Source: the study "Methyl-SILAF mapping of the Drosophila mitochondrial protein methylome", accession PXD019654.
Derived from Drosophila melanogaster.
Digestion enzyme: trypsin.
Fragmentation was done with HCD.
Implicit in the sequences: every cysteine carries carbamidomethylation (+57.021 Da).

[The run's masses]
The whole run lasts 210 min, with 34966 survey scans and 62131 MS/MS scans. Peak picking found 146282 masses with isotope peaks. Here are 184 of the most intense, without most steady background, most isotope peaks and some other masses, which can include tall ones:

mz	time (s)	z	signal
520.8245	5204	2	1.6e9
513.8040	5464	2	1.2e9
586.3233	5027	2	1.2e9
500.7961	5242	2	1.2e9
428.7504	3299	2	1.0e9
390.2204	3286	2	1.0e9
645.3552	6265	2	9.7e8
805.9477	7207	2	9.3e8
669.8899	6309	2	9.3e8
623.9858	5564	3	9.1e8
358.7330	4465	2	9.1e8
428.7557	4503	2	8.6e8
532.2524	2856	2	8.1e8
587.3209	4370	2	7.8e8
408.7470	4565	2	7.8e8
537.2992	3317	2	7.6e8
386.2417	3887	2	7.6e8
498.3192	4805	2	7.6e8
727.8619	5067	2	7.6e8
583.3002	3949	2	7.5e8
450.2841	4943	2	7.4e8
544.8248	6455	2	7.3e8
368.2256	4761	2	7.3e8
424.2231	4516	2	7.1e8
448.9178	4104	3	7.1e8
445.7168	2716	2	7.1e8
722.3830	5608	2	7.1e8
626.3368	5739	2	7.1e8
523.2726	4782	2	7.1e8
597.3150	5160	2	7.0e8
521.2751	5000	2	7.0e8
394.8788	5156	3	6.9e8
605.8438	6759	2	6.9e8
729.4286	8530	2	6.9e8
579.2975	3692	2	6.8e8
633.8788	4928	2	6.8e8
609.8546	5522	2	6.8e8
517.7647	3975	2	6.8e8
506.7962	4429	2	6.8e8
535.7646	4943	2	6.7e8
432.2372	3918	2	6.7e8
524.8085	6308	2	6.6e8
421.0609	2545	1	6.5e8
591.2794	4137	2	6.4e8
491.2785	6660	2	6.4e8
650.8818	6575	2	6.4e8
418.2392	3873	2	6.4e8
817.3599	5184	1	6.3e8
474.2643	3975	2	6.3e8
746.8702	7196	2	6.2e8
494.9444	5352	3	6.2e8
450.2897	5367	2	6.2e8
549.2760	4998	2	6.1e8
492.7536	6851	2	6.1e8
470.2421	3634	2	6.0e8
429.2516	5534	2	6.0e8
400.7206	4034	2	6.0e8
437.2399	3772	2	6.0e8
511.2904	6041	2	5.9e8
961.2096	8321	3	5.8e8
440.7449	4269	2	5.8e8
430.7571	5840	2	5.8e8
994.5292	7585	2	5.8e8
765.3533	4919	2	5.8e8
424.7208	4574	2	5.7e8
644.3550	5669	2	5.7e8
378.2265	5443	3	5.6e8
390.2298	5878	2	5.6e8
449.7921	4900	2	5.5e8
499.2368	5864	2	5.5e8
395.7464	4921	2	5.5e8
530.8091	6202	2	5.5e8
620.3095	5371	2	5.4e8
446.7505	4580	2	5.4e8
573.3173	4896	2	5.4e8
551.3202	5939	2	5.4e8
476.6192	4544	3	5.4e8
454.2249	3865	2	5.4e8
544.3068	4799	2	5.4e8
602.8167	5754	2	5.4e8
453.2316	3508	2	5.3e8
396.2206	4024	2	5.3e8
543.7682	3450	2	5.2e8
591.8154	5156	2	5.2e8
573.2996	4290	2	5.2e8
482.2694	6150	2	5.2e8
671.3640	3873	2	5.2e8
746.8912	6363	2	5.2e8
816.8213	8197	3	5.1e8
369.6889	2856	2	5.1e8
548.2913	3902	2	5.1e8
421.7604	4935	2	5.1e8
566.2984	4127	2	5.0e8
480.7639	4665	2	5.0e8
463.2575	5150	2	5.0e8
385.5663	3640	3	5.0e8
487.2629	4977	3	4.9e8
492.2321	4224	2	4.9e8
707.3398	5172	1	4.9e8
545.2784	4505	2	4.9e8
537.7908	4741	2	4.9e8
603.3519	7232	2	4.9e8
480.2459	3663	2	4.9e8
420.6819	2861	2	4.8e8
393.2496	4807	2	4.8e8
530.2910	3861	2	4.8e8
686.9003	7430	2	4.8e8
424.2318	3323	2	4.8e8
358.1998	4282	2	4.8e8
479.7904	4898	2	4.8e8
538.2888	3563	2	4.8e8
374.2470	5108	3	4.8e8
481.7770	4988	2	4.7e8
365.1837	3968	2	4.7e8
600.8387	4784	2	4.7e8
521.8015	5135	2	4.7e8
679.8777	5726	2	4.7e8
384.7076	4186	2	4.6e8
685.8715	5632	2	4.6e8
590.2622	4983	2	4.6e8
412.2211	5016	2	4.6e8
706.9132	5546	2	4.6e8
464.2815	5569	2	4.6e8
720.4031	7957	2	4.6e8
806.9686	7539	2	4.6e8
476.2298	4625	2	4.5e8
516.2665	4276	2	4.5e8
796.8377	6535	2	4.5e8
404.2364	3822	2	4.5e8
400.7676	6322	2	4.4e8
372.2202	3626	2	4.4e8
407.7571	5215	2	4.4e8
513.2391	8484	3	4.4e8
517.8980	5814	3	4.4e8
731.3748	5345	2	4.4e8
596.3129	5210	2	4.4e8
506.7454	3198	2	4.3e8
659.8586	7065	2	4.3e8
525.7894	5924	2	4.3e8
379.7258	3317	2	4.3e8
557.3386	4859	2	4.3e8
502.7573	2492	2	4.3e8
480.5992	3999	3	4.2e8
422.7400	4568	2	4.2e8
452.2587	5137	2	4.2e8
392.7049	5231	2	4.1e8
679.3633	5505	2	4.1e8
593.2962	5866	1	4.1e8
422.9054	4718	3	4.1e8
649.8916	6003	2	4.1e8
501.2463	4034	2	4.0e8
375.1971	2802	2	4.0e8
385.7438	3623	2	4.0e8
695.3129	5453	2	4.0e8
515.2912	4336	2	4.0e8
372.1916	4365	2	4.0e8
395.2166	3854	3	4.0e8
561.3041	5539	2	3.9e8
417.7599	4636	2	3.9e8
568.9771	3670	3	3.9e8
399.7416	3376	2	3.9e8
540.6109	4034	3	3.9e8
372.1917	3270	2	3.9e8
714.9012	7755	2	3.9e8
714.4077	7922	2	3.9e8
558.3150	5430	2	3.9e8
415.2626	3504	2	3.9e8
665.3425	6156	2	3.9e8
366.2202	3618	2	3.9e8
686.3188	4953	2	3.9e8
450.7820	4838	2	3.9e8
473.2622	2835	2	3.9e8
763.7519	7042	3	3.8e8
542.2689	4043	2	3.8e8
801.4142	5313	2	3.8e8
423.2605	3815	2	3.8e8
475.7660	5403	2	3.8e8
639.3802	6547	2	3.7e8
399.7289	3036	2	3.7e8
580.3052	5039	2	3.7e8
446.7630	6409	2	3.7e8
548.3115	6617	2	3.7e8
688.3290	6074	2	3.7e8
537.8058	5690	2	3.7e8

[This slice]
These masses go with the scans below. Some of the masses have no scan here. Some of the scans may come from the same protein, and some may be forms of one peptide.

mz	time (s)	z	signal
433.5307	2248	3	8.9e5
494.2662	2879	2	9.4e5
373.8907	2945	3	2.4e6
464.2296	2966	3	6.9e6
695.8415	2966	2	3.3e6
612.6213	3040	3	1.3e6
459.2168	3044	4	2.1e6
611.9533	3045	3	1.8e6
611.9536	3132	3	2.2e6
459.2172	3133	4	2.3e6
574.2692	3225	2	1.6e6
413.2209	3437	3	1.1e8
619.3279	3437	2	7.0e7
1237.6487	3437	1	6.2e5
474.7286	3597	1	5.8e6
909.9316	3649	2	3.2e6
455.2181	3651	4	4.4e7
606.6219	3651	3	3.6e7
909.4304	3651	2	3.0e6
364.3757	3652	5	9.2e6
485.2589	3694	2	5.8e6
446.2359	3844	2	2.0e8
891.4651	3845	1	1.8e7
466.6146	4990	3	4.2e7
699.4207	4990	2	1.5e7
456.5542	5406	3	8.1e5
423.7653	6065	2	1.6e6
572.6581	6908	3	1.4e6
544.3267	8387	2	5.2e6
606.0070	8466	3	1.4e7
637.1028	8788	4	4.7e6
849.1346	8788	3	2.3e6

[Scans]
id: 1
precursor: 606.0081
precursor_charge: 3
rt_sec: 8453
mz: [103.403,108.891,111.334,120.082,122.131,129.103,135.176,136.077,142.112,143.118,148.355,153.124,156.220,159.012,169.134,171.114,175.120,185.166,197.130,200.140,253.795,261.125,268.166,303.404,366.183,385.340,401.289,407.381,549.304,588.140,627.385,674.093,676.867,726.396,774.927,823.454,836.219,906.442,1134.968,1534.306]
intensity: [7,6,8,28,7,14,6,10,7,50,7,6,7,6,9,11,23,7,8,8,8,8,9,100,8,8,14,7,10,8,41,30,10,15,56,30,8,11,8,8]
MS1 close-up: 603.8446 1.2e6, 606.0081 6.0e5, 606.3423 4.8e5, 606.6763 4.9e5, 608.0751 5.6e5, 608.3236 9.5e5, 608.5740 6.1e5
Peptide matches:
1) GLPPVEAYLNIPELIR and a sodium ion in place of a proton (+21.982 Da), position not fixed by the fragments, probability 40%
Source protein: Pyruvate carboxylase (Pcb, Q0E9E2), if the peptide is right
Assignments: 175.12 -> y(1), 401.29 -> y(3), 627.39 -> y(5), 676.87 -> y(11)²⁺, 726.40 -> y(12)²⁺, 774.93 -> y(13)²⁺, 823.45 -> y(14)²⁺, 549.30 -> y(14)³⁺, 171.11 -> b(2), 268.17 -> b(3), 143.12 -> a(2), 169.13 -> int. PV-CO, 197.13 -> int. PV, 136.08 -> Imm-Y

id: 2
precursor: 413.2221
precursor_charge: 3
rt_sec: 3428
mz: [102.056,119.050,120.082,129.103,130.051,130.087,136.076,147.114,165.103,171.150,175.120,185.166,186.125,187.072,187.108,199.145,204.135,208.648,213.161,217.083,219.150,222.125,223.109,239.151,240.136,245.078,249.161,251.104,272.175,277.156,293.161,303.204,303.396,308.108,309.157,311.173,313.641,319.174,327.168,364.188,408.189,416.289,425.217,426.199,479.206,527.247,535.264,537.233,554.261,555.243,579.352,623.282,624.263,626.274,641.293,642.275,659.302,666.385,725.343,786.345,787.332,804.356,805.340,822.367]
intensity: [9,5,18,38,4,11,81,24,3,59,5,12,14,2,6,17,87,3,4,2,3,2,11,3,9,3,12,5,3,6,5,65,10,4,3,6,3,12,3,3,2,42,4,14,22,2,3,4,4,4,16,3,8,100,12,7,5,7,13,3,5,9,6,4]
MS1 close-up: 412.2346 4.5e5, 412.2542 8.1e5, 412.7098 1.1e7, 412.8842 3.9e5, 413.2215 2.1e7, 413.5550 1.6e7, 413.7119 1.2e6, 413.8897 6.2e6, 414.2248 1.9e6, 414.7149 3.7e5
Peptide matches:
1) QKADESYIVGK, probability 99%
Source protein: Pyruvate carboxylase (Pcb, Q0E9E2)
Assignments: 147.11 -> y(1), 204.14 -> y(2), 303.20 -> y(3), 416.29 -> y(4), 208.65 -> y(4)²⁺, 579.35 -> y(5), 666.39 -> y(6), 659.30 -> b(6), 822.37 -> b(7), 129.10 -> y(1)-H2O, 130.09 -> y(1)-NH3, 186.13 -> y(2)-H2O, 187.11 -> y(2)-NH3, 239.15 -> b(2)-H2O, 240.14 -> b(2)-NH3, 311.17 -> b(3)-NH3, 425.22 -> b(4)-H2O, 426.20 -> b(4)-NH3, 554.26 -> b(5)-H2O, 555.24 -> b(5)-NH3, 641.29 -> b(6)-H2O, 642.28 -> b(6)-NH3, 804.36 -> b(7)-H2O, 805.34 -> b(7)-NH3, 185.17 -> int. IV-CO, 187.07 -> int. AD, 213.16 -> int. IV, 217.08 -> int. ES, 223.11 -> int. SY-CO, 245.08 -> int. DE, 249.16 -> int. YI-CO, 251.10 -> int. SY, 277.16 -> int. YI, 364.19 -> int. SYI, 102.06 -> Imm-E, 136.08 -> Imm-Y
Probably mixed in: VVFCSGR/2 at m/z 412.71, with 175.12 -> y(1), 199.15 -> b(2), 319.17 -> y(3), 479.21 -> y(4), 626.27 -> y(5), 725.34 -> y(6)

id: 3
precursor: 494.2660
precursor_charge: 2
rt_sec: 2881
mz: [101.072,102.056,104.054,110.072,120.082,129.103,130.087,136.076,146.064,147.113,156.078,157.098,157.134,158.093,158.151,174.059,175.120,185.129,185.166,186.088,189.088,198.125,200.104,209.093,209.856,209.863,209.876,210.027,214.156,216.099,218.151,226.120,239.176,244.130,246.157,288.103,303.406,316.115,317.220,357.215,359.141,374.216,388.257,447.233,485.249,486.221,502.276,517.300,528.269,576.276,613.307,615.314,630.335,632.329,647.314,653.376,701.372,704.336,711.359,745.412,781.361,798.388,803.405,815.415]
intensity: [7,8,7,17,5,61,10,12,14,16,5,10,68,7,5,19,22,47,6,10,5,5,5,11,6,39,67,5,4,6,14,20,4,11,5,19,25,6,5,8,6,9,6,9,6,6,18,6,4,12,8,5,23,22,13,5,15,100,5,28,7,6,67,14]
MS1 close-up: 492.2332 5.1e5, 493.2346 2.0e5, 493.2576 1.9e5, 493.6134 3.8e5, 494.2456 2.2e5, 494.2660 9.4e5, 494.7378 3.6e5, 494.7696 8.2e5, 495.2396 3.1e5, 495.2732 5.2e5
Peptide matches:
1) AIVGAENSAR, probability 99%
Source protein: Alpha-mannosidase (Q29QV3)
Assignments: 175.12 -> y(1), 246.16 -> y(2), 447.23 -> y(4), 576.28 -> y(5), 647.31 -> y(6), 704.34 -> y(7), 803.41 -> y(8), 185.13 -> b(2), 158.09 -> y(1)-NH3, 157.13 -> a(2), 102.06 -> Imm-E
Probably mixed in: DKIDEAVAK/2 at m/z 494.77, with 147.11 -> y(1), 218.15 -> y(2), 244.13 -> b(2), 317.22 -> y(3), 357.22 -> b(3), 388.26 -> y(4), 517.30 -> y(5), 632.33 -> y(6), 745.41 -> y(7)

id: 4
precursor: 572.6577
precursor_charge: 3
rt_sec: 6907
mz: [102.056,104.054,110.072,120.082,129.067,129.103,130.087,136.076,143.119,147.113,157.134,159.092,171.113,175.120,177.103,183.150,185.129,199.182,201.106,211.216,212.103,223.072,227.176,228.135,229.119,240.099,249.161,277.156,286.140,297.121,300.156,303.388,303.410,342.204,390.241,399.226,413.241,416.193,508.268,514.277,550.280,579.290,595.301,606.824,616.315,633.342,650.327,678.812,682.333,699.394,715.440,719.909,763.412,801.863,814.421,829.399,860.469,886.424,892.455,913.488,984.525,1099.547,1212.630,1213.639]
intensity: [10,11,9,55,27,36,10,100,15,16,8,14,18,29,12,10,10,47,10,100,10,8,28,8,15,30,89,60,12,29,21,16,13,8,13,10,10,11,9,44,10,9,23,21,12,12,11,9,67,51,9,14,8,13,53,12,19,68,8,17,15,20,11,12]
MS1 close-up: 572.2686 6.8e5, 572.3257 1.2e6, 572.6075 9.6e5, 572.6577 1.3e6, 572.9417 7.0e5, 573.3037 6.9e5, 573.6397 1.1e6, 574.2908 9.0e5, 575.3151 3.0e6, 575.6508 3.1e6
Peptide matches:
1) IYLILDAVDGKPNQR isolated at M+1, probability 99%
Source protein: Alpha-mannosidase (Q29QV3)
Assignments: 175.12 -> y(1), 514.28 -> y(4), 699.39 -> y(6), 814.42 -> y(7), 913.49 -> y(8), 984.53 -> y(9), 1099.55 -> y(10), 550.28 -> y(10)²⁺, 1212.63 -> y(11), 606.82 -> y(11)²⁺, 719.91 -> y(13)²⁺, 277.16 -> b(2), 390.24 -> b(3), 249.16 -> a(2), 286.14 -> int. DAV, 300.16 -> int. LDA, 342.20 -> int. ILD, 399.23 -> int. LDAV, 413.24 -> int. ILDA, 136.08 -> Imm-Y, 1213.64 -> y(11) M+1

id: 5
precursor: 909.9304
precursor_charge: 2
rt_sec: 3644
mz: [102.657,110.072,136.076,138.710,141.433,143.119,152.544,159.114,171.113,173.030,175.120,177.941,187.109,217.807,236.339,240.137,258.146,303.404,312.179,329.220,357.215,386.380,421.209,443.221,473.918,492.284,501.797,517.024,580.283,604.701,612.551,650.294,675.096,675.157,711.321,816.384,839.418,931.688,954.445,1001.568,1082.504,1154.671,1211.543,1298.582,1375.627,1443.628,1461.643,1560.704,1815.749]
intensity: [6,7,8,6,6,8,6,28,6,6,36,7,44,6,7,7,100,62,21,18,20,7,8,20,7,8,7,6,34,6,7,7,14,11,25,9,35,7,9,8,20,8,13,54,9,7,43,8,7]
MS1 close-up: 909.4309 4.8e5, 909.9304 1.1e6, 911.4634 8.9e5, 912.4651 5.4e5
Peptide matches:
1) SVAVYSEQDKMHMHR isolated at M+1, probability 99%
Source protein: Pyruvate carboxylase (Pcb, Q0E9E2)
Assignments: 175.12 -> y(1), 312.18 -> y(2), 443.22 -> y(3), 580.28 -> y(4), 711.32 -> y(5), 839.42 -> y(6), 954.45 -> y(7), 1082.50 -> y(8), 1211.54 -> y(9), 1298.58 -> y(10), 1461.64 -> y(11), 1560.70 -> y(12), 816.38 -> y(13)²⁺, 187.11 -> b(2), 258.15 -> b(3), 357.22 -> b(4), 1375.63 -> b(12), 1443.63 -> y(11)-H2O, 240.14 -> b(3)-H2O, 159.11 -> a(2), 329.22 -> a(4), 143.12 -> int. VA-CO, 171.11 -> int. VA, 421.21 -> int. AVYS, 110.07 -> Imm-H, 136.08 -> Imm-Y

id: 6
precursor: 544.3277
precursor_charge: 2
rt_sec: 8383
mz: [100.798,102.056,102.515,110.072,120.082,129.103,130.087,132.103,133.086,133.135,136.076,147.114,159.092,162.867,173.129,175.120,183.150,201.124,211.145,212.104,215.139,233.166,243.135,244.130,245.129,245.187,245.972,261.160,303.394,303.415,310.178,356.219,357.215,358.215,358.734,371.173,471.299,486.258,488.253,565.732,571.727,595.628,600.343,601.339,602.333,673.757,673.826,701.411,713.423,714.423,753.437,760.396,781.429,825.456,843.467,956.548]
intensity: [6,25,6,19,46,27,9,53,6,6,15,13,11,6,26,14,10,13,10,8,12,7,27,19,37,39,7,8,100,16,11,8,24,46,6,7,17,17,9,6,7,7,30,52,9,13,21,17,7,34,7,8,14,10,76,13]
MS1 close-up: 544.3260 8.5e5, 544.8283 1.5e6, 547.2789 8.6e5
Peptide matches:
1) KDPFILEIL, probability 99%
Source protein: V-type proton ATPase subunit G (Vha13, Q9XZH6)
Assignments: 132.10 -> y(1), 245.19 -> y(2), 244.13 -> b(2), 488.25 -> b(4), 601.34 -> b(5), 714.42 -> b(6), 843.47 -> b(7), 956.55 -> b(8), 356.22 -> y(3)-H2O, 825.46 -> b(7)-H2O, 358.22 -> int. PFI, 471.30 -> int. PFIL, 600.34 -> int. PFILE, 713.42 -> int. PFILEI, 102.06 -> Imm-E, 120.08 -> Imm-F

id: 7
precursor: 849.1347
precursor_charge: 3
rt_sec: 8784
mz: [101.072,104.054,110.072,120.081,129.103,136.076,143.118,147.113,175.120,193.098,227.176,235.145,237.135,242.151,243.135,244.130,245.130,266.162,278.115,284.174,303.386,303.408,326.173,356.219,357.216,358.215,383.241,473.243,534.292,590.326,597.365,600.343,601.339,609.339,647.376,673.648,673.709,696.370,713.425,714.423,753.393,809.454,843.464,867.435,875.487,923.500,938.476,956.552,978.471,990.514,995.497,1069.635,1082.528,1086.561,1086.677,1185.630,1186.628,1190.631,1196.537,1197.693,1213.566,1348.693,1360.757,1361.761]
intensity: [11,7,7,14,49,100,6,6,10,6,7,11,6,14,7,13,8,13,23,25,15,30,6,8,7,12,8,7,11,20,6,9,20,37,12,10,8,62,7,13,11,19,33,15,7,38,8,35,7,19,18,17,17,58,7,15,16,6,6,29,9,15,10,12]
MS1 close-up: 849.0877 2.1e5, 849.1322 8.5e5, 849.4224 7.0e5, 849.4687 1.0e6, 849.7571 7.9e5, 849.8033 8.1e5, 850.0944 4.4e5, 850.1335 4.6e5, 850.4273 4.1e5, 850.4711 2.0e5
Against scan 6, this peptide measures about 1457.74 Da heavier. Shared peaks include that scan's b(2), b(5), b(6), b(7) and b(8).
Peptide matches:
1) KDPFILEILQYVYNISPEVHK, probability 99%
Source protein: V-type proton ATPase subunit G (Vha13, Q9XZH6)
Assignments: 147.11 -> y(1), 284.17 -> y(2), 383.24 -> y(3), 609.34 -> y(5), 696.37 -> y(6), 809.45 -> y(7), 923.50 -> y(8), 1086.56 -> y(9), 1185.63 -> y(10), 1348.69 -> y(11), 244.13 -> b(2), 601.34 -> b(5), 714.42 -> b(6), 843.46 -> b(7), 956.55 -> b(8), 1069.64 -> b(9), 1197.69 -> b(10), 1360.76 -> b(11), 129.10 -> y(1)-H2O, 266.16 -> y(2)-H2O, 227.18 -> int. IL, 237.14 -> int. VH, 242.15 -> int. LQ, 243.14 -> int. LE, 245.13 -> int. PF, 278.12 -> int. YN, 326.17 -> int. PEV, 356.22 -> int. ILE, 358.22 -> int. PFI, 473.24 -> int. DPFI, 600.34 -> int. PFILE, 713.43 -> int. PFILEI, 101.07 -> Imm-Q, 110.07 -> Imm-H, 120.08 -> Imm-F, 136.08 -> Imm-Y, 1186.63 -> y(10) M+1, 1361.76 -> b(11) M+1

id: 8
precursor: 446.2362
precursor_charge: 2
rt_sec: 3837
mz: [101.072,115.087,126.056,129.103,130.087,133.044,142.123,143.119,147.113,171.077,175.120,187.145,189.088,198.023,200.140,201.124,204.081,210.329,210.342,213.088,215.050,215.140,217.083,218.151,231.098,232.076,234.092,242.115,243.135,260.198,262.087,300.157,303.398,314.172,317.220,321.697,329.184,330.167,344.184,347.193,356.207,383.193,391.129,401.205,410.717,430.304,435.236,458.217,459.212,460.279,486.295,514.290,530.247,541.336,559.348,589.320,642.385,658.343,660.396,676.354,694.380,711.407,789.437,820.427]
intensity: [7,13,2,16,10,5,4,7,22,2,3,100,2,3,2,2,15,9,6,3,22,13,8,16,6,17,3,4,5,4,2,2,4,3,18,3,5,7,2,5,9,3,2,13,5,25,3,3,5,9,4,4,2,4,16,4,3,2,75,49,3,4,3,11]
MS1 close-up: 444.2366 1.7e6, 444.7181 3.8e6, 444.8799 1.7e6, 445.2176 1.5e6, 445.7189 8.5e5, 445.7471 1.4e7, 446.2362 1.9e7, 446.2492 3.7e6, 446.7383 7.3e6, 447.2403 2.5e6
Peptide matches:
1) ACTELGIK, probability 99%
Source protein: Pyruvate carboxylase (Pcb, Q0E9E2)
Assignments: 147.11 -> y(1), 260.20 -> y(2), 317.22 -> y(3), 430.30 -> y(4), 559.35 -> y(5), 660.40 -> y(6), 820.43 -> y(7), 410.72 -> y(7)²⁺, 232.08 -> b(2), 129.10 -> y(1)-H2O, 130.09 -> y(1)-NH3, 541.34 -> y(5)-H2O, 642.39 -> y(6)-H2O, 321.70 -> y(6)-H2O²⁺, 204.08 -> a(2), 300.16 -> int. ELG, 344.18 -> int. TEL, 391.13 -> int. CTE, 401.21 -> int. TELG, 133.04 -> Imm-C(cam)
Probably mixed in: TLSELEAK/2 at m/z 445.75, with 215.14 -> b(2), 218.15 -> y(2), 347.19 -> y(3), 460.28 -> y(4), 589.32 -> y(5), 676.35 -> y(6), 789.44 -> y(7)

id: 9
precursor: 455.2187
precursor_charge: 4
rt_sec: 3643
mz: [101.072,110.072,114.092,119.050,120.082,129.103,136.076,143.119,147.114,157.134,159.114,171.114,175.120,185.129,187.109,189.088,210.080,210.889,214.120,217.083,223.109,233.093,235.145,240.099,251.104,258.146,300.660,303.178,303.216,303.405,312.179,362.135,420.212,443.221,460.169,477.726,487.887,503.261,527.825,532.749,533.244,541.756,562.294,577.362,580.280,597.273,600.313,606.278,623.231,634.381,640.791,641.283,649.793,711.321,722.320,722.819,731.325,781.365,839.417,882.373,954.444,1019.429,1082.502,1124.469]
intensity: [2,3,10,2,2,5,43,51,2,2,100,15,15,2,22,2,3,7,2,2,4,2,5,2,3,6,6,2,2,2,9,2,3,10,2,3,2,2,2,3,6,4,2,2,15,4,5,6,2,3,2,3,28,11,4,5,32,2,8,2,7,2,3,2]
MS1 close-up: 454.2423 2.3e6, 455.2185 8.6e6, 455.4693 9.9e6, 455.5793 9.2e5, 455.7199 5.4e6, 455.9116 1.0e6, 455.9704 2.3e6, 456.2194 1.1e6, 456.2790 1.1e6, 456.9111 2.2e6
Peptide matches:
1) SVAVYSEQDKMHMHR, probability 99%
Source protein: Pyruvate carboxylase (Pcb, Q0E9E2)
Assignments: 175.12 -> y(1), 312.18 -> y(2), 443.22 -> y(3), 580.28 -> y(4), 711.32 -> y(5), 839.42 -> y(6), 420.21 -> y(6)²⁺, 954.44 -> y(7), 477.73 -> y(7)²⁺, 1082.50 -> y(8), 541.76 -> y(8)²⁺, 606.28 -> y(9)²⁺, 649.79 -> y(10)²⁺, 731.33 -> y(11)²⁺, 487.89 -> y(11)³⁺, 187.11 -> b(2), 258.15 -> b(3), 532.75 -> y(8)-H2O²⁺, 533.24 -> y(8)-NH3²⁺, 597.27 -> y(9)-H2O²⁺, 640.79 -> y(10)-H2O²⁺, 641.28 -> y(10)-NH3²⁺, 722.32 -> y(11)-H2O²⁺, 722.82 -> y(11)-NH3²⁺, 159.11 -> a(2), 143.12 -> int. VA-CO, 171.11 -> int. VA, 189.09 -> int. SE-CO, 217.08 -> int. SE, 223.11 -> int. YS-CO, 233.09 -> int. YS-H2O, 251.10 -> int. YS, 460.17 -> int. SEQD, 101.07 -> Imm-Q, 110.07 -> Imm-H, 136.08 -> Imm-Y

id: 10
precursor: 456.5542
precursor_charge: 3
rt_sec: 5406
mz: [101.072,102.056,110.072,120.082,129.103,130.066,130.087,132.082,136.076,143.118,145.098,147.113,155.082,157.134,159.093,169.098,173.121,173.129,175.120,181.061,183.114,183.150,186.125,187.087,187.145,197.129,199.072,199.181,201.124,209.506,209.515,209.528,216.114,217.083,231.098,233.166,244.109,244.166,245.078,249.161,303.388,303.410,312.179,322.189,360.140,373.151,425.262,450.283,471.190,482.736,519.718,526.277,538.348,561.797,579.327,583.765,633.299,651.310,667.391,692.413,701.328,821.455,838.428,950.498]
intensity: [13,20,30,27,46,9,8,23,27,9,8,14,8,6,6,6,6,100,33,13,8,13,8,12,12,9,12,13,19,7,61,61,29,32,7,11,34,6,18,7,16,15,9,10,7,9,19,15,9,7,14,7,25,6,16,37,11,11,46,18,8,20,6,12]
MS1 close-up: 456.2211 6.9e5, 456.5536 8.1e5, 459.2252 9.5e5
Peptide matches:
1) DEATEEIEKFR isolated at M+1, probability 90%
Source protein: V-type proton ATPase subunit G (Vha13, Q9XZH6)
Assignments: 175.12 -> y(1), 322.19 -> y(2), 450.28 -> y(3), 579.33 -> y(4), 692.41 -> y(5), 821.46 -> y(6), 950.50 -> y(7), 526.28 -> y(8)²⁺, 561.80 -> y(9)²⁺, 245.08 -> b(2), 217.08 -> a(2), 102.06 -> Imm-E, 120.08 -> Imm-F

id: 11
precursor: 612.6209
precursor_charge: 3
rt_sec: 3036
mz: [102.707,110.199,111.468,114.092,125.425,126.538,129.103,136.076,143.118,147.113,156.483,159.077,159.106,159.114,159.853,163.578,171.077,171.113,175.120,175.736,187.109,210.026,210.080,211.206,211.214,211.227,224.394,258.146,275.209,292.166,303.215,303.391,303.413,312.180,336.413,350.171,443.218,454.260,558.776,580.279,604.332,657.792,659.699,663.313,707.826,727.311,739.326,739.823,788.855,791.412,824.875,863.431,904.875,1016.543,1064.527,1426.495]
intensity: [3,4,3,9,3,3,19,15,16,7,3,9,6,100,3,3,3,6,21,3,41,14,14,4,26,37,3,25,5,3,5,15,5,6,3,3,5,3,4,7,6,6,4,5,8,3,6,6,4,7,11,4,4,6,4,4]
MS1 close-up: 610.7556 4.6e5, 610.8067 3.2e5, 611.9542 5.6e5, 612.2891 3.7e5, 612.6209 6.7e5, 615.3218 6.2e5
Peptide matches:
1) SVAVYSEQDKM[+15.9949]HMHR isolated at M+2, probability 99%
Source protein: Pyruvate carboxylase (Pcb, Q0E9E2)
Assignments: 175.12 -> y(1), 312.18 -> y(2), 443.22 -> y(3), 580.28 -> y(4), 727.31 -> y(5), 657.79 -> y(10)²⁺, 739.33 -> y(11)²⁺, 788.86 -> y(12)²⁺, 187.11 -> b(2), 258.15 -> b(3), 663.31 -> y(5)-CH4SO, 791.41 -> y(6)-CH4SO, 159.11 -> a(2), 143.12 -> int. VA-CO, 171.11 -> int. VA, 350.17 -> int. VYS, 136.08 -> Imm-Y, 739.82 -> y(11)²⁺ M+1

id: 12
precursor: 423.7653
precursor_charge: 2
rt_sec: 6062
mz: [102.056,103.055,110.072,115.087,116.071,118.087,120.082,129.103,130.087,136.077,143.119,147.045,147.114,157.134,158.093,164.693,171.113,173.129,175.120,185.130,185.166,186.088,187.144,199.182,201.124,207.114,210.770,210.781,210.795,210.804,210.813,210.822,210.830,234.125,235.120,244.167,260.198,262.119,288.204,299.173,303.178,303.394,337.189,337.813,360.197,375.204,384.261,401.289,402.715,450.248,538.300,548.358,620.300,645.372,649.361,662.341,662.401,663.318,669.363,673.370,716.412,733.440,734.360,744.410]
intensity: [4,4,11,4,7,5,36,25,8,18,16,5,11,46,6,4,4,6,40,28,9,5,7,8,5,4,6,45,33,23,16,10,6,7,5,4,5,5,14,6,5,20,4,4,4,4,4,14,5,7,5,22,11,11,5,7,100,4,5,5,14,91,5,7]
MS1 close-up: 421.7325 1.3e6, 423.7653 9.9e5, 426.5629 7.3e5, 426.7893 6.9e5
Peptide matches:
1) IANFLIR, probability 99%
Source protein: Alpha-mannosidase (Q29QV3)
Assignments: 175.12 -> y(1), 288.20 -> y(2), 401.29 -> y(3), 548.36 -> y(4), 662.40 -> y(5), 733.44 -> y(6), 185.13 -> b(2), 299.17 -> b(3), 158.09 -> y(1)-NH3, 384.26 -> y(3)-NH3, 645.37 -> y(5)-NH3, 716.41 -> y(6)-NH3, 157.13 -> a(2), 186.09 -> int. AN, 234.13 -> int. NF-CO, 262.12 -> int. NF, 375.20 -> int. NFL, 120.08 -> Imm-F

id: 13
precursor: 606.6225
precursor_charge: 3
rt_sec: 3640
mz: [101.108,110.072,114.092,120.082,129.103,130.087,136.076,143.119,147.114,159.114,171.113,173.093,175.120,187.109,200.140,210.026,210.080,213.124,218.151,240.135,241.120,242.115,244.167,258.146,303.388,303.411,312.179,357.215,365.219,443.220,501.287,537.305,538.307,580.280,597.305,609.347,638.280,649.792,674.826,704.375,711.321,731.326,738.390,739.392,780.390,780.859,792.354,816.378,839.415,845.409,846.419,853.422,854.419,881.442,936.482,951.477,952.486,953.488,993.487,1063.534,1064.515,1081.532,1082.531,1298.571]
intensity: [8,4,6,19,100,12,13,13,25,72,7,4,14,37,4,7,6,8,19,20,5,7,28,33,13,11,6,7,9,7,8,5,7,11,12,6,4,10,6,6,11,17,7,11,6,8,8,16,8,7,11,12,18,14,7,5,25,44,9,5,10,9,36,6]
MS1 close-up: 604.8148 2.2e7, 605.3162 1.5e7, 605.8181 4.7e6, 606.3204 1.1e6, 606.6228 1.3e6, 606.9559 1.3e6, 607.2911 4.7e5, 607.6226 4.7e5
The same neutral mass as scan 9, at another charge and at about the same time. Recurring here: scan 9's y(1), y(2), y(3), y(4), y(5), y(6), y(10)²⁺ and y(11)²⁺.
Peptide matches:
1) SVAVYSEQDKMHMHR, probability 99%
Source protein: Pyruvate carboxylase (Pcb, Q0E9E2)
Assignments: 175.12 -> y(1), 312.18 -> y(2), 443.22 -> y(3), 580.28 -> y(4), 711.32 -> y(5), 839.42 -> y(6), 1298.57 -> y(10), 649.79 -> y(10)²⁺, 731.33 -> y(11)²⁺, 780.86 -> y(12)²⁺, 816.38 -> y(13)²⁺, 187.11 -> b(2), 258.15 -> b(3), 357.22 -> b(4), 240.14 -> b(3)-H2O, 159.11 -> a(2), 101.11 -> Imm-K, 110.07 -> Imm-H, 136.08 -> Imm-Y

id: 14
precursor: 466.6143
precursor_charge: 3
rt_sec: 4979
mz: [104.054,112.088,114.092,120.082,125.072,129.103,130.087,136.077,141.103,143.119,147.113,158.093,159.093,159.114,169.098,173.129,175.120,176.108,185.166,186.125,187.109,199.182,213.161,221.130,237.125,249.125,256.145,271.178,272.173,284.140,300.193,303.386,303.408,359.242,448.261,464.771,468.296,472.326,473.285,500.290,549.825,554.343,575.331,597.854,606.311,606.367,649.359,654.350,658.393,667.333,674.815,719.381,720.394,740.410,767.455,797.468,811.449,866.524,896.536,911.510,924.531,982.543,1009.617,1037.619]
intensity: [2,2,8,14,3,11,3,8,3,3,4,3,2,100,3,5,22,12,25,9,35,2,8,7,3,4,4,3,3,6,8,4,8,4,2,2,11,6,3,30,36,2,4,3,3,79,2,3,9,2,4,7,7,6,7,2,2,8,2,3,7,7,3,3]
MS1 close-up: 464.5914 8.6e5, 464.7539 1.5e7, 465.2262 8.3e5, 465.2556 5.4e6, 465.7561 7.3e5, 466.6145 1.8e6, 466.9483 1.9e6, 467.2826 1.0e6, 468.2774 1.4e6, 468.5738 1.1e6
Peptide matches:
1) SVLVANRGEIAIR, probability 99%
Source protein: Pyruvate carboxylase (Pcb, Q0E9E2)
Assignments: 175.12 -> y(1), 359.24 -> y(3), 472.33 -> y(4), 658.39 -> y(6), 464.77 -> y(8)²⁺, 500.29 -> y(9)²⁺, 549.83 -> y(10)²⁺, 606.37 -> y(11)²⁺, 187.11 -> b(2), 300.19 -> b(3), 797.47 -> b(8), 158.09 -> y(1)-NH3, 271.18 -> y(2)-NH3, 911.51 -> y(8)-NH3, 982.54 -> y(9)-NH3, 597.85 -> y(11)-NH3²⁺, 169.10 -> b(2)-H2O, 159.11 -> a(2), 185.17 -> int. VL-CO, 213.16 -> int. VL, 112.09 -> Imm-R-NH3

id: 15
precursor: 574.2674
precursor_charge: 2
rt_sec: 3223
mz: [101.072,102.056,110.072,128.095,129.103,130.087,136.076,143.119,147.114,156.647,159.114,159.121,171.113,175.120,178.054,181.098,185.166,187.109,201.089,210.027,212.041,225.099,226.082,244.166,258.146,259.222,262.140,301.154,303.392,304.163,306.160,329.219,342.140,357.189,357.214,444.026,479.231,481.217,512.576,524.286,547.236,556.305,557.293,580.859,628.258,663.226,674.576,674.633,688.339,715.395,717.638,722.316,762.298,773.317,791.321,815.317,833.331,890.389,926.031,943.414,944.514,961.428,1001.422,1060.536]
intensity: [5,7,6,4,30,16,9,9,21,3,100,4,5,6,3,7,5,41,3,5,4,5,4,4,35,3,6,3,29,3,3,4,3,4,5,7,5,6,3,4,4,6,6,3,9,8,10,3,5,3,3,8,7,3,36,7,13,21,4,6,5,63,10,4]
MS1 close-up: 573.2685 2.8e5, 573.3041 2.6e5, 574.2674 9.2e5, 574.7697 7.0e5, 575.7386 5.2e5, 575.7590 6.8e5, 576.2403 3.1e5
Compared with scan 13, the neutral mass is about 670.33 Da lighter. Recurring here: that scan's b(2), b(3) and b(4). Shifted by that mass, divided by the ion's charge: scan 13's y(10) to 628.26 (y(5) here), y(13)²⁺ to 481.22 (y(8)²⁺ here).
Peptide matches:
1) SVAVYSEQDK, carrying a sodium ion in place of a proton (+21.982 Da) at an undetermined site, probability 90%
Source protein: Pyruvate carboxylase (Pcb, Q0E9E2)
Assignments: 147.11 -> y(1), 262.14 -> y(2), 628.26 -> y(5), 791.32 -> y(6), 890.39 -> y(7), 961.43 -> y(8), 481.22 -> y(8)²⁺, 187.11 -> b(2), 258.15 -> b(3), 357.21 -> b(4), 1001.42 -> b(9), 129.10 -> y(1)-H2O, 130.09 -> y(1)-NH3, 773.32 -> y(6)-H2O, 943.41 -> y(8)-H2O, 159.11 -> a(2), 329.22 -> a(4), 143.12 -> int. VA-CO, 171.11 -> int. VA, 101.07 -> Imm-Q, 136.08 -> Imm-Y

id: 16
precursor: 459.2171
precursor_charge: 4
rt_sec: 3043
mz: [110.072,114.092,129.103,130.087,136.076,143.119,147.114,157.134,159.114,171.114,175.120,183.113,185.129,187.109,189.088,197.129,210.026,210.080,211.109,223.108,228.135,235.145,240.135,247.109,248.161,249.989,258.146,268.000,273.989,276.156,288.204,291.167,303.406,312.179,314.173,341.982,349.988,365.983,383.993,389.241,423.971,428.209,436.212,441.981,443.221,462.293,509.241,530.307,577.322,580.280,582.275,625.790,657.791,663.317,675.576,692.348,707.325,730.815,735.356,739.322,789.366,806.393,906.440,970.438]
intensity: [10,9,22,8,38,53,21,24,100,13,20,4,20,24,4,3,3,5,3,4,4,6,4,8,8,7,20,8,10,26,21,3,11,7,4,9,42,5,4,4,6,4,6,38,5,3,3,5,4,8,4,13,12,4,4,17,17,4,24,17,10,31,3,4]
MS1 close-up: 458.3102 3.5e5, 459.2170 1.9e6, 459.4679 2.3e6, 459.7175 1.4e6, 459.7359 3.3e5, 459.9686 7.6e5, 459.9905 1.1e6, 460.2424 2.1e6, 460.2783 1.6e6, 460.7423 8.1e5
Against scan 9, this peptide measures about 15.99 Da heavier. Shared peaks include scan 9's b(2), b(3), y(1), y(2), y(3) and y(4). Shifted by that mass, divided by the ion's charge: scan 9's y(6)²⁺ to 428.21, y(7) to 970.44, y(10)²⁺ to 657.79, y(11)²⁺ to 739.32.
Peptide matches:
1) SVAVYSEQDKM[+15.9949]HMHR, probability 99%
Source protein: Pyruvate carboxylase (Pcb, Q0E9E2)
Assignments: 175.12 -> y(1), 312.18 -> y(2), 443.22 -> y(3), 580.28 -> y(4), 428.21 -> y(6)²⁺, 970.44 -> y(7), 657.79 -> y(10)²⁺, 739.32 -> y(11)²⁺, 187.11 -> b(2), 258.15 -> b(3), 663.32 -> y(5)-CH4SO, 906.44 -> y(7)-CH4SO, 625.79 -> y(10)-CH4SO²⁺, 707.33 -> y(11)-CH4SO²⁺, 730.82 -> y(11)-NH3²⁺, 240.14 -> b(3)-H2O, 159.11 -> a(2), 110.07 -> Imm-H, 136.08 -> Imm-Y

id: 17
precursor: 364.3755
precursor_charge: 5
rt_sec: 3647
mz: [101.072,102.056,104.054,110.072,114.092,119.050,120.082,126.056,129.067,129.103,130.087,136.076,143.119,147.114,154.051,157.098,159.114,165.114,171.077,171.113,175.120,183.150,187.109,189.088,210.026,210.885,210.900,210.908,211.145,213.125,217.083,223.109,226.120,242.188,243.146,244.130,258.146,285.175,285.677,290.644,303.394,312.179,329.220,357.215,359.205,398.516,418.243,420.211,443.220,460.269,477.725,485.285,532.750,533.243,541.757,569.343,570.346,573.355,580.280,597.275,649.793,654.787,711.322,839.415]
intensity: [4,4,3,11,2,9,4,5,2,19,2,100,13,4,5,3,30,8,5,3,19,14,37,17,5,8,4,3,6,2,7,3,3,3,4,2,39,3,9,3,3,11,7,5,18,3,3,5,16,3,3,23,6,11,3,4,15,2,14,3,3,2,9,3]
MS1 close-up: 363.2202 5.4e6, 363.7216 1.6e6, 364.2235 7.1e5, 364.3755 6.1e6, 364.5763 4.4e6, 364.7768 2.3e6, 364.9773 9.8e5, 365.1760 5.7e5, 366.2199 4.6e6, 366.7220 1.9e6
The same neutral mass as scan 13, at another charge and at about the same time. Recurring here: that scan's b(4), y(1), y(2), y(3), y(4), y(5), y(6) and y(10)²⁺.
Peptide matches:
1) SVAVYSEQDKMHMHR, probability 99%
Source protein: Pyruvate carboxylase (Pcb, Q0E9E2)
Assignments: 175.12 -> y(1), 312.18 -> y(2), 443.22 -> y(3), 580.28 -> y(4), 290.64 -> y(4)²⁺, 711.32 -> y(5), 839.42 -> y(6), 420.21 -> y(6)²⁺, 477.73 -> y(7)²⁺, 541.76 -> y(8)²⁺, 649.79 -> y(10)²⁺, 187.11 -> b(2), 258.15 -> b(3), 357.22 -> b(4), 532.75 -> y(8)-H2O²⁺, 533.24 -> y(8)-NH3²⁺, 597.28 -> y(9)-H2O²⁺, 159.11 -> a(2), 329.22 -> a(4), 143.12 -> int. VA-CO, 171.11 -> int. VA, 189.09 -> int. SE-CO, 217.08 -> int. SE, 244.13 -> int. DK, 101.07 -> Imm-Q, 102.06 -> Imm-E, 104.05 -> Imm-M, 110.07 -> Imm-H, 136.08 -> Imm-Y

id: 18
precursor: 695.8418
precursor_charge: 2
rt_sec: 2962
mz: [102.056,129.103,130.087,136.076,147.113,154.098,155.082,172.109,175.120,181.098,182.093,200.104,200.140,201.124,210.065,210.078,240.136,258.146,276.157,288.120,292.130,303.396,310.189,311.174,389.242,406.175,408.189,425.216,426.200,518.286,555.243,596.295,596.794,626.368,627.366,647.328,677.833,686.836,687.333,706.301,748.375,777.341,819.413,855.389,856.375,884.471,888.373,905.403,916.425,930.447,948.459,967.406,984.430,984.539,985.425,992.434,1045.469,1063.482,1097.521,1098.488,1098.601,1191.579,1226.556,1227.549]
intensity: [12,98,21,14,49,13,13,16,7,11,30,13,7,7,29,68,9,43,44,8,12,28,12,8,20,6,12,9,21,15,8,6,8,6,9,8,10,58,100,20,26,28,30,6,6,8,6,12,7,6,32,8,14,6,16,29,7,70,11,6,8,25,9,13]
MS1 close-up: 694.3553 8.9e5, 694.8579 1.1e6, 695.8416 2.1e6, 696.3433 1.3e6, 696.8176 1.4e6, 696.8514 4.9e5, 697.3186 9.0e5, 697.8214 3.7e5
Peptide matches:
1) QAKDEATEEIEK, probability 99%
Source protein: V-type proton ATPase subunit G (Vha13, Q9XZH6)
Assignments: 147.11 -> y(1), 276.16 -> y(2), 389.24 -> y(3), 518.29 -> y(4), 647.33 -> y(5), 748.38 -> y(6), 819.41 -> y(7), 948.46 -> y(8), 1063.48 -> y(9), 1191.58 -> y(10), 596.30 -> y(10)²⁺, 200.10 -> b(2), 129.10 -> y(1)-H2O, 130.09 -> y(1)-NH3, 258.15 -> y(2)-H2O, 930.45 -> y(8)-H2O, 1045.47 -> y(9)-H2O, 182.09 -> b(2)-H2O, 310.19 -> b(3)-H2O, 311.17 -> b(3)-NH3, 425.22 -> b(4)-H2O, 426.20 -> b(4)-NH3, 555.24 -> b(5)-NH3, 855.39 -> b(8)-H2O, 856.38 -> b(8)-NH3, 984.43 -> b(9)-H2O, 985.43 -> b(9)-NH3, 1097.52 -> b(10)-H2O, 1226.56 -> b(11)-H2O, 1227.55 -> b(11)-NH3, 172.11 -> a(2), 686.84 -> precursor-H2O²⁺, 687.33 -> precursor-NH3²⁺, 200.14 -> int. AK, 102.06 -> Imm-E, 596.79 -> y(10)²⁺ M+1
Probably mixed in: LSEASQAADESER/2 at m/z 696.82, with 175.12 -> y(1), 201.12 -> b(2), 706.30 -> y(6), 777.34 -> y(7), 905.40 -> y(8), 992.43 -> y(9)

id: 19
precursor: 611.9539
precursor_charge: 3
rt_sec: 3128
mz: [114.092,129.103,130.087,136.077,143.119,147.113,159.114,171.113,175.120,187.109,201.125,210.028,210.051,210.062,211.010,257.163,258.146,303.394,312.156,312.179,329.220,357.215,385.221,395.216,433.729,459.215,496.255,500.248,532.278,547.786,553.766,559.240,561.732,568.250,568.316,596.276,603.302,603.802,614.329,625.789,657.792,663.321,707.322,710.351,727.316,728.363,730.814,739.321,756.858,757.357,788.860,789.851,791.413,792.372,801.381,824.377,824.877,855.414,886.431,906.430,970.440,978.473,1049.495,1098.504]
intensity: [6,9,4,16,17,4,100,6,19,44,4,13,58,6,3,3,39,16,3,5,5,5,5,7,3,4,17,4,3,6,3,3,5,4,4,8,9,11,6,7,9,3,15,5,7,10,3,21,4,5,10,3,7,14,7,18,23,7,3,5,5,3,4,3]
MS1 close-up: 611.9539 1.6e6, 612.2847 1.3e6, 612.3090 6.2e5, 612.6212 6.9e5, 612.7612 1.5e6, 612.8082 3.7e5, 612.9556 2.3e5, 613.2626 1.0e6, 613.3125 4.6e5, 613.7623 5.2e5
The same neutral mass as scan 16, at another charge. A modification may sit on another residue here, which would move the fragments between the two sites. The peaks in common include scan 16's b(2), b(3), y(1), y(2), y(7), y(10)²⁺ and y(11)²⁺.
Peptide matches:
1) SVAVYSEQDKMHM[+15.9949]HR, probability 99%
Source protein: Pyruvate carboxylase (Pcb, Q0E9E2)
Assignments: 175.12 -> y(1), 312.18 -> y(2), 459.22 -> y(3), 596.28 -> y(4), 727.32 -> y(5), 855.41 -> y(6), 970.44 -> y(7), 1098.50 -> y(8), 657.79 -> y(10)²⁺, 739.32 -> y(11)²⁺, 788.86 -> y(12)²⁺, 824.38 -> y(13)²⁺, 187.11 -> b(2), 258.15 -> b(3), 357.22 -> b(4), 395.22 -> y(3)-CH4SO, 532.28 -> y(4)-CH4SO, 663.32 -> y(5)-CH4SO, 791.41 -> y(6)-CH4SO, 625.79 -> y(10)-CH4SO²⁺, 707.32 -> y(11)-CH4SO²⁺, 730.81 -> y(11)-NH3²⁺, 756.86 -> y(12)-CH4SO²⁺, 792.37 -> y(13)-CH4SO²⁺, 159.11 -> a(2), 329.22 -> a(4), 143.12 -> int. VA-CO, 171.11 -> int. VA, 136.08 -> Imm-Y, 757.36 -> y(12)-CH4SO²⁺ M+1, 824.88 -> y(13)²⁺ M+1

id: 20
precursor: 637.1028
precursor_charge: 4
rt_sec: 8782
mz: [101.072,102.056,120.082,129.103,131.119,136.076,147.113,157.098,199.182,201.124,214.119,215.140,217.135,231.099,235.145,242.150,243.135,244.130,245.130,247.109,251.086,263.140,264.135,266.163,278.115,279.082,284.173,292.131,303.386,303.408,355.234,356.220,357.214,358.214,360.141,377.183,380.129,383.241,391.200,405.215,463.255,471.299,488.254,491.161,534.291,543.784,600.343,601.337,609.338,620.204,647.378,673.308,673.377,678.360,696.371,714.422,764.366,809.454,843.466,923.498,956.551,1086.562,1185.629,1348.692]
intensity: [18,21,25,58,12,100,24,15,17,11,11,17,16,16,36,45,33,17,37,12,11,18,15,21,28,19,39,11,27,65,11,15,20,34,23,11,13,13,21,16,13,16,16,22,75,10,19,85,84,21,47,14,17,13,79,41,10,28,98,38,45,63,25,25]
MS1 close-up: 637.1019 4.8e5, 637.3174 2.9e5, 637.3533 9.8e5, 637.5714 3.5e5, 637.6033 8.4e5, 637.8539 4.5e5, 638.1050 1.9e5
Same neutral mass as scan 7, in a different charge state and at about the same time. Shared peaks include scan 7's y(3), y(5), y(6), y(7), y(8), y(9), y(10) and y(11).
Peptide matches:
1) KDPFILEILQYVYNISPEVHK, probability 99%
Source protein: V-type proton ATPase subunit G (Vha13, Q9XZH6)
Assignments: 147.11 -> y(1), 284.17 -> y(2), 383.24 -> y(3), 609.34 -> y(5), 696.37 -> y(6), 809.45 -> y(7), 923.50 -> y(8), 1086.56 -> y(9), 543.78 -> y(9)²⁺, 1185.63 -> y(10), 1348.69 -> y(11), 244.13 -> b(2), 488.25 -> b(4), 601.34 -> b(5), 714.42 -> b(6), 843.47 -> b(7), 956.55 -> b(8), 129.10 -> y(1)-H2O, 266.16 -> y(2)-H2O, 678.36 -> y(6)-H2O, 201.12 -> int. IS, 215.14 -> int. LE-CO, 217.14 -> int. PF-CO, 235.15 -> int. YV-CO, 242.15 -> int. LQ, 243.14 -> int. LE, 245.13 -> int. PF, 263.14 -> int. YV, 264.14 -> int. QY-CO, 278.12 -> int. YN, 292.13 -> int. QY, 355.23 -> int. ILQ, 356.22 -> int. ILE, 358.21 -> int. PFI, 377.18 -> int. VYN, 391.20 -> int. QYV, 405.22 -> int. LQY, 471.30 -> int. PFIL, 600.34 -> int. PFILE, 101.07 -> Imm-Q, 102.06 -> Imm-E, 120.08 -> Imm-F, 136.08 -> Imm-Y

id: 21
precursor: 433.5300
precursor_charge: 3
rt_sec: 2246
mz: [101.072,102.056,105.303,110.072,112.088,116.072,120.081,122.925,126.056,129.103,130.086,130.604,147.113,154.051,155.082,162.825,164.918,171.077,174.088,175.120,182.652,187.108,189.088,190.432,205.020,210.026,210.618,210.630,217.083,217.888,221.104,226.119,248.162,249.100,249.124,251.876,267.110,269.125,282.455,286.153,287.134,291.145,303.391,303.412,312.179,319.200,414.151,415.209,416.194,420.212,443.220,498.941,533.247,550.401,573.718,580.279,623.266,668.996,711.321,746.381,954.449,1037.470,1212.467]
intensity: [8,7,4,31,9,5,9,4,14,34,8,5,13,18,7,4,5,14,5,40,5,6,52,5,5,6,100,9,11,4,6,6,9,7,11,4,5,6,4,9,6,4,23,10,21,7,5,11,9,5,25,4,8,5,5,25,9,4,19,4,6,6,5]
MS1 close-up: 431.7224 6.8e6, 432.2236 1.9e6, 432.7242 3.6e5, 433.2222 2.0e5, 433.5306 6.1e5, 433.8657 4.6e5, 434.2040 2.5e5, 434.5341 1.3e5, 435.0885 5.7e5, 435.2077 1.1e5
Compared with scan 17, this peptide measures about 519.27 Da lighter. Shared peaks include that scan's y(1), y(2), y(3), y(4), y(5) and y(6)²⁺.
Peptide matches:
1) SEQDKMHMHR, probability 99%
Source protein: Pyruvate carboxylase (Pcb, Q0E9E2)
Assignments: 175.12 -> y(1), 312.18 -> y(2), 443.22 -> y(3), 580.28 -> y(4), 711.32 -> y(5), 420.21 -> y(6)²⁺, 954.45 -> y(7), 217.08 -> b(2), 533.25 -> y(8)-NH3²⁺, 189.09 -> a(2), 101.07 -> Imm-Q, 102.06 -> Imm-E, 110.07 -> Imm-H, 112.09 -> Imm-R-NH3

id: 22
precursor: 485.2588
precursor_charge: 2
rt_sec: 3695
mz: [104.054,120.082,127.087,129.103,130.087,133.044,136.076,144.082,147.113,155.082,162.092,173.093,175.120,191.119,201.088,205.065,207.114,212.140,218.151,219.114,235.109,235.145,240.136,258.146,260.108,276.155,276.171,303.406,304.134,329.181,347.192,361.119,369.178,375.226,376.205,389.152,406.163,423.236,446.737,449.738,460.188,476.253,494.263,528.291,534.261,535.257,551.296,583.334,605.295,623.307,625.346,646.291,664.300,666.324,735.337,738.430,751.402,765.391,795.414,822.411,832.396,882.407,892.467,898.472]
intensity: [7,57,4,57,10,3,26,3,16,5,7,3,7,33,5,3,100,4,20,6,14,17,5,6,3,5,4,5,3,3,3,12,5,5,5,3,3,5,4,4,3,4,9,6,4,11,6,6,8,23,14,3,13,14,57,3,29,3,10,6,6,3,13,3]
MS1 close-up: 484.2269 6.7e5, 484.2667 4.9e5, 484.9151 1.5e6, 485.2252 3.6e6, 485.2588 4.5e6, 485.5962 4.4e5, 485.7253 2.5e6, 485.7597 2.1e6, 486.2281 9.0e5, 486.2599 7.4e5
Peptide matches:
1) AFKEFEAK, probability 99%
Source protein: V-type proton ATPase subunit G (Vha13, Q9XZH6)
Assignments: 147.11 -> y(1), 218.15 -> y(2), 347.19 -> y(3), 494.26 -> y(4), 751.40 -> y(6), 376.21 -> y(6)²⁺, 898.47 -> y(7), 449.74 -> y(7)²⁺, 219.11 -> b(2), 476.25 -> b(4), 129.10 -> y(1)-H2O, 130.09 -> y(1)-NH3, 329.18 -> y(3)-H2O, 605.30 -> y(5)-H2O, 735.34 -> b(6)-NH3, 191.12 -> a(2), 406.16 -> int. EFE, 534.26 -> int. KEFE, 120.08 -> Imm-F
Probably mixed in: M[+15.9949]GVDQFTR/2 at m/z 485.23, with 175.12 -> y(1), 205.07 -> b(2), 304.13 -> b(3), 423.24 -> y(3), 551.30 -> y(4), 666.32 -> y(5), 765.39 -> y(6), 822.41 -> y(7)

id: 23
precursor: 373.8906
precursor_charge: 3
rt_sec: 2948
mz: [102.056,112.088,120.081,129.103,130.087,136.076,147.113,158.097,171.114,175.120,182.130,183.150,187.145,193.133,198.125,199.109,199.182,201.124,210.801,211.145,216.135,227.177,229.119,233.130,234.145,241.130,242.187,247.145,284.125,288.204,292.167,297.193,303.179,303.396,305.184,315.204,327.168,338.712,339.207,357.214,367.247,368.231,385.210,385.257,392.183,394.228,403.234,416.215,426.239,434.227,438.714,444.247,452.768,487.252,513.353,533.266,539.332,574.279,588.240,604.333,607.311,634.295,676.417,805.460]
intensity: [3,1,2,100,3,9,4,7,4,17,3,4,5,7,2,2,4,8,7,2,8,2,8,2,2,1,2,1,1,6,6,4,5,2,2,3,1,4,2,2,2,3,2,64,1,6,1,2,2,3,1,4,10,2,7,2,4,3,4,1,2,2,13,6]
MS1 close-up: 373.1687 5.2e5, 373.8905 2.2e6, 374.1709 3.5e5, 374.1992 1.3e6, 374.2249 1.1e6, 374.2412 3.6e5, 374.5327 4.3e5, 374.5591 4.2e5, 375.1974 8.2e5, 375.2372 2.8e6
Peptide matches:
1) SKVEYKPIR, probability 99%
Source protein: Pyruvate carboxylase (Pcb, Q0E9E2)
Assignments: 175.12 -> y(1), 288.20 -> y(2), 385.26 -> y(3), 193.13 -> y(3)²⁺, 513.35 -> y(4), 676.42 -> y(5), 338.71 -> y(5)²⁺, 805.46 -> y(6), 403.23 -> y(6)²⁺, 452.77 -> y(7)²⁺, 216.14 -> b(2), 315.20 -> b(3), 444.25 -> b(4), 607.31 -> b(5), 367.25 -> y(3)-H2O, 368.23 -> y(3)-NH3, 394.23 -> y(6)-H2O²⁺, 198.13 -> b(2)-H2O, 199.11 -> b(2)-NH3, 297.19 -> b(3)-H2O, 426.24 -> b(4)-H2O, 183.15 -> int. PI-CO, 201.12 -> int. VE-CO, 211.15 -> int. PI, 229.12 -> int. VE, 292.17 -> int. YK, 339.21 -> int. KVE-H2O, 357.21 -> int. KVE, 392.18 -> int. VEY, 102.06 -> Imm-E, 112.09 -> Imm-R-NH3, 136.08 -> Imm-Y

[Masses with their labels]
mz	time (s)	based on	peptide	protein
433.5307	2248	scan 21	SEQDKMHMHR	Pcb
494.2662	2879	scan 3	AIVGAENSAR	Alpha-mannosidase (Q29QV3)
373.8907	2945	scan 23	SKVEYKPIR	Pcb
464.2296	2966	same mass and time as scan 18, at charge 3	QAKDEATEEIEK	Vha13
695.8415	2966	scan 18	QAKDEATEEIEK	Vha13
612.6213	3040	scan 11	SVAVYSEQDKM[+15.9949]HMHR isolated at M+2	Pcb
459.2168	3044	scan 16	SVAVYSEQDKM[+15.9949]HMHR	Pcb
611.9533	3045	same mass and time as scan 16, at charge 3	SVAVYSEQDKM[+15.9949]HMHR	Pcb
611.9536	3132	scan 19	SVAVYSEQDKMHM[+15.9949]HR	Pcb
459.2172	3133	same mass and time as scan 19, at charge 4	SVAVYSEQDKMHM[+15.9949]HR	Pcb
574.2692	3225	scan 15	SVAVYSEQDK, carrying a sodium ion in place of a proton (+21.982 Da) at an undetermined site	Pcb
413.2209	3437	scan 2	QKADESYIVGK	Pcb
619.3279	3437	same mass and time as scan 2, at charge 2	QKADESYIVGK	Pcb
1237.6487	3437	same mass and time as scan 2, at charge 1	QKADESYIVGK	Pcb
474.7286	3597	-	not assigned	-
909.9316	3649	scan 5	SVAVYSEQDKMHMHR isolated at M+1	Pcb
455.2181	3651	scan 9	SVAVYSEQDKMHMHR	Pcb
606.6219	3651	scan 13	SVAVYSEQDKMHMHR	Pcb
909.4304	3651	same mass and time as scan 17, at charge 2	SVAVYSEQDKMHMHR	Pcb
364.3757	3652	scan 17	SVAVYSEQDKMHMHR	Pcb
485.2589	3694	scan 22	AFKEFEAK	Vha13
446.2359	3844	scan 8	ACTELGIK	Pcb
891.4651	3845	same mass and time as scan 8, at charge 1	ACTELGIK	Pcb
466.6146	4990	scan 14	SVLVANRGEIAIR	Pcb
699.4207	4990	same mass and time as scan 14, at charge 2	SVLVANRGEIAIR	Pcb
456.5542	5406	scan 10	DEATEEIEKFR isolated at M+1	Vha13
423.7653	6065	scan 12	IANFLIR	Alpha-mannosidase (Q29QV3)
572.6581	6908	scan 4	IYLILDAVDGKPNQR isolated at M+1	Alpha-mannosidase (Q29QV3)
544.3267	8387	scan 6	KDPFILEIL	Vha13
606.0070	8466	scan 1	GLPPVEAYLNIPELIR, carrying a sodium ion in place of a proton (+21.982 Da) at an undetermined site (only a guess)	Pcb, if the peptide is right
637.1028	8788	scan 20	KDPFILEILQYVYNISPEVHK	Vha13
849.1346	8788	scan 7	KDPFILEILQYVYNISPEVHK	Vha13

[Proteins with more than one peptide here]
- Scans 2, 5, 8, 9, 11, 13, 14, 15, 16, 17, 19, 21 and 23: 7 peptides of Pyruvate carboxylase (Pcb, Q0E9E2). These scans cover residues 32-53 and 57-90 of its 1197 residues. Scan 1 may belong here too.
- Scans 3, 4 and 12: 3 peptides of Alpha-mannosidase (Q29QV3). These scans cover residues 419-428, 532-538 and 800-814 of its 968 residues.
- Scans 6, 7, 10, 18, 20 and 22: 5 peptides of V-type proton ATPase subunit G (Vha13, Q9XZH6). These scans cover residues 35-48, 54-61 and 92-112 of its 117 residues.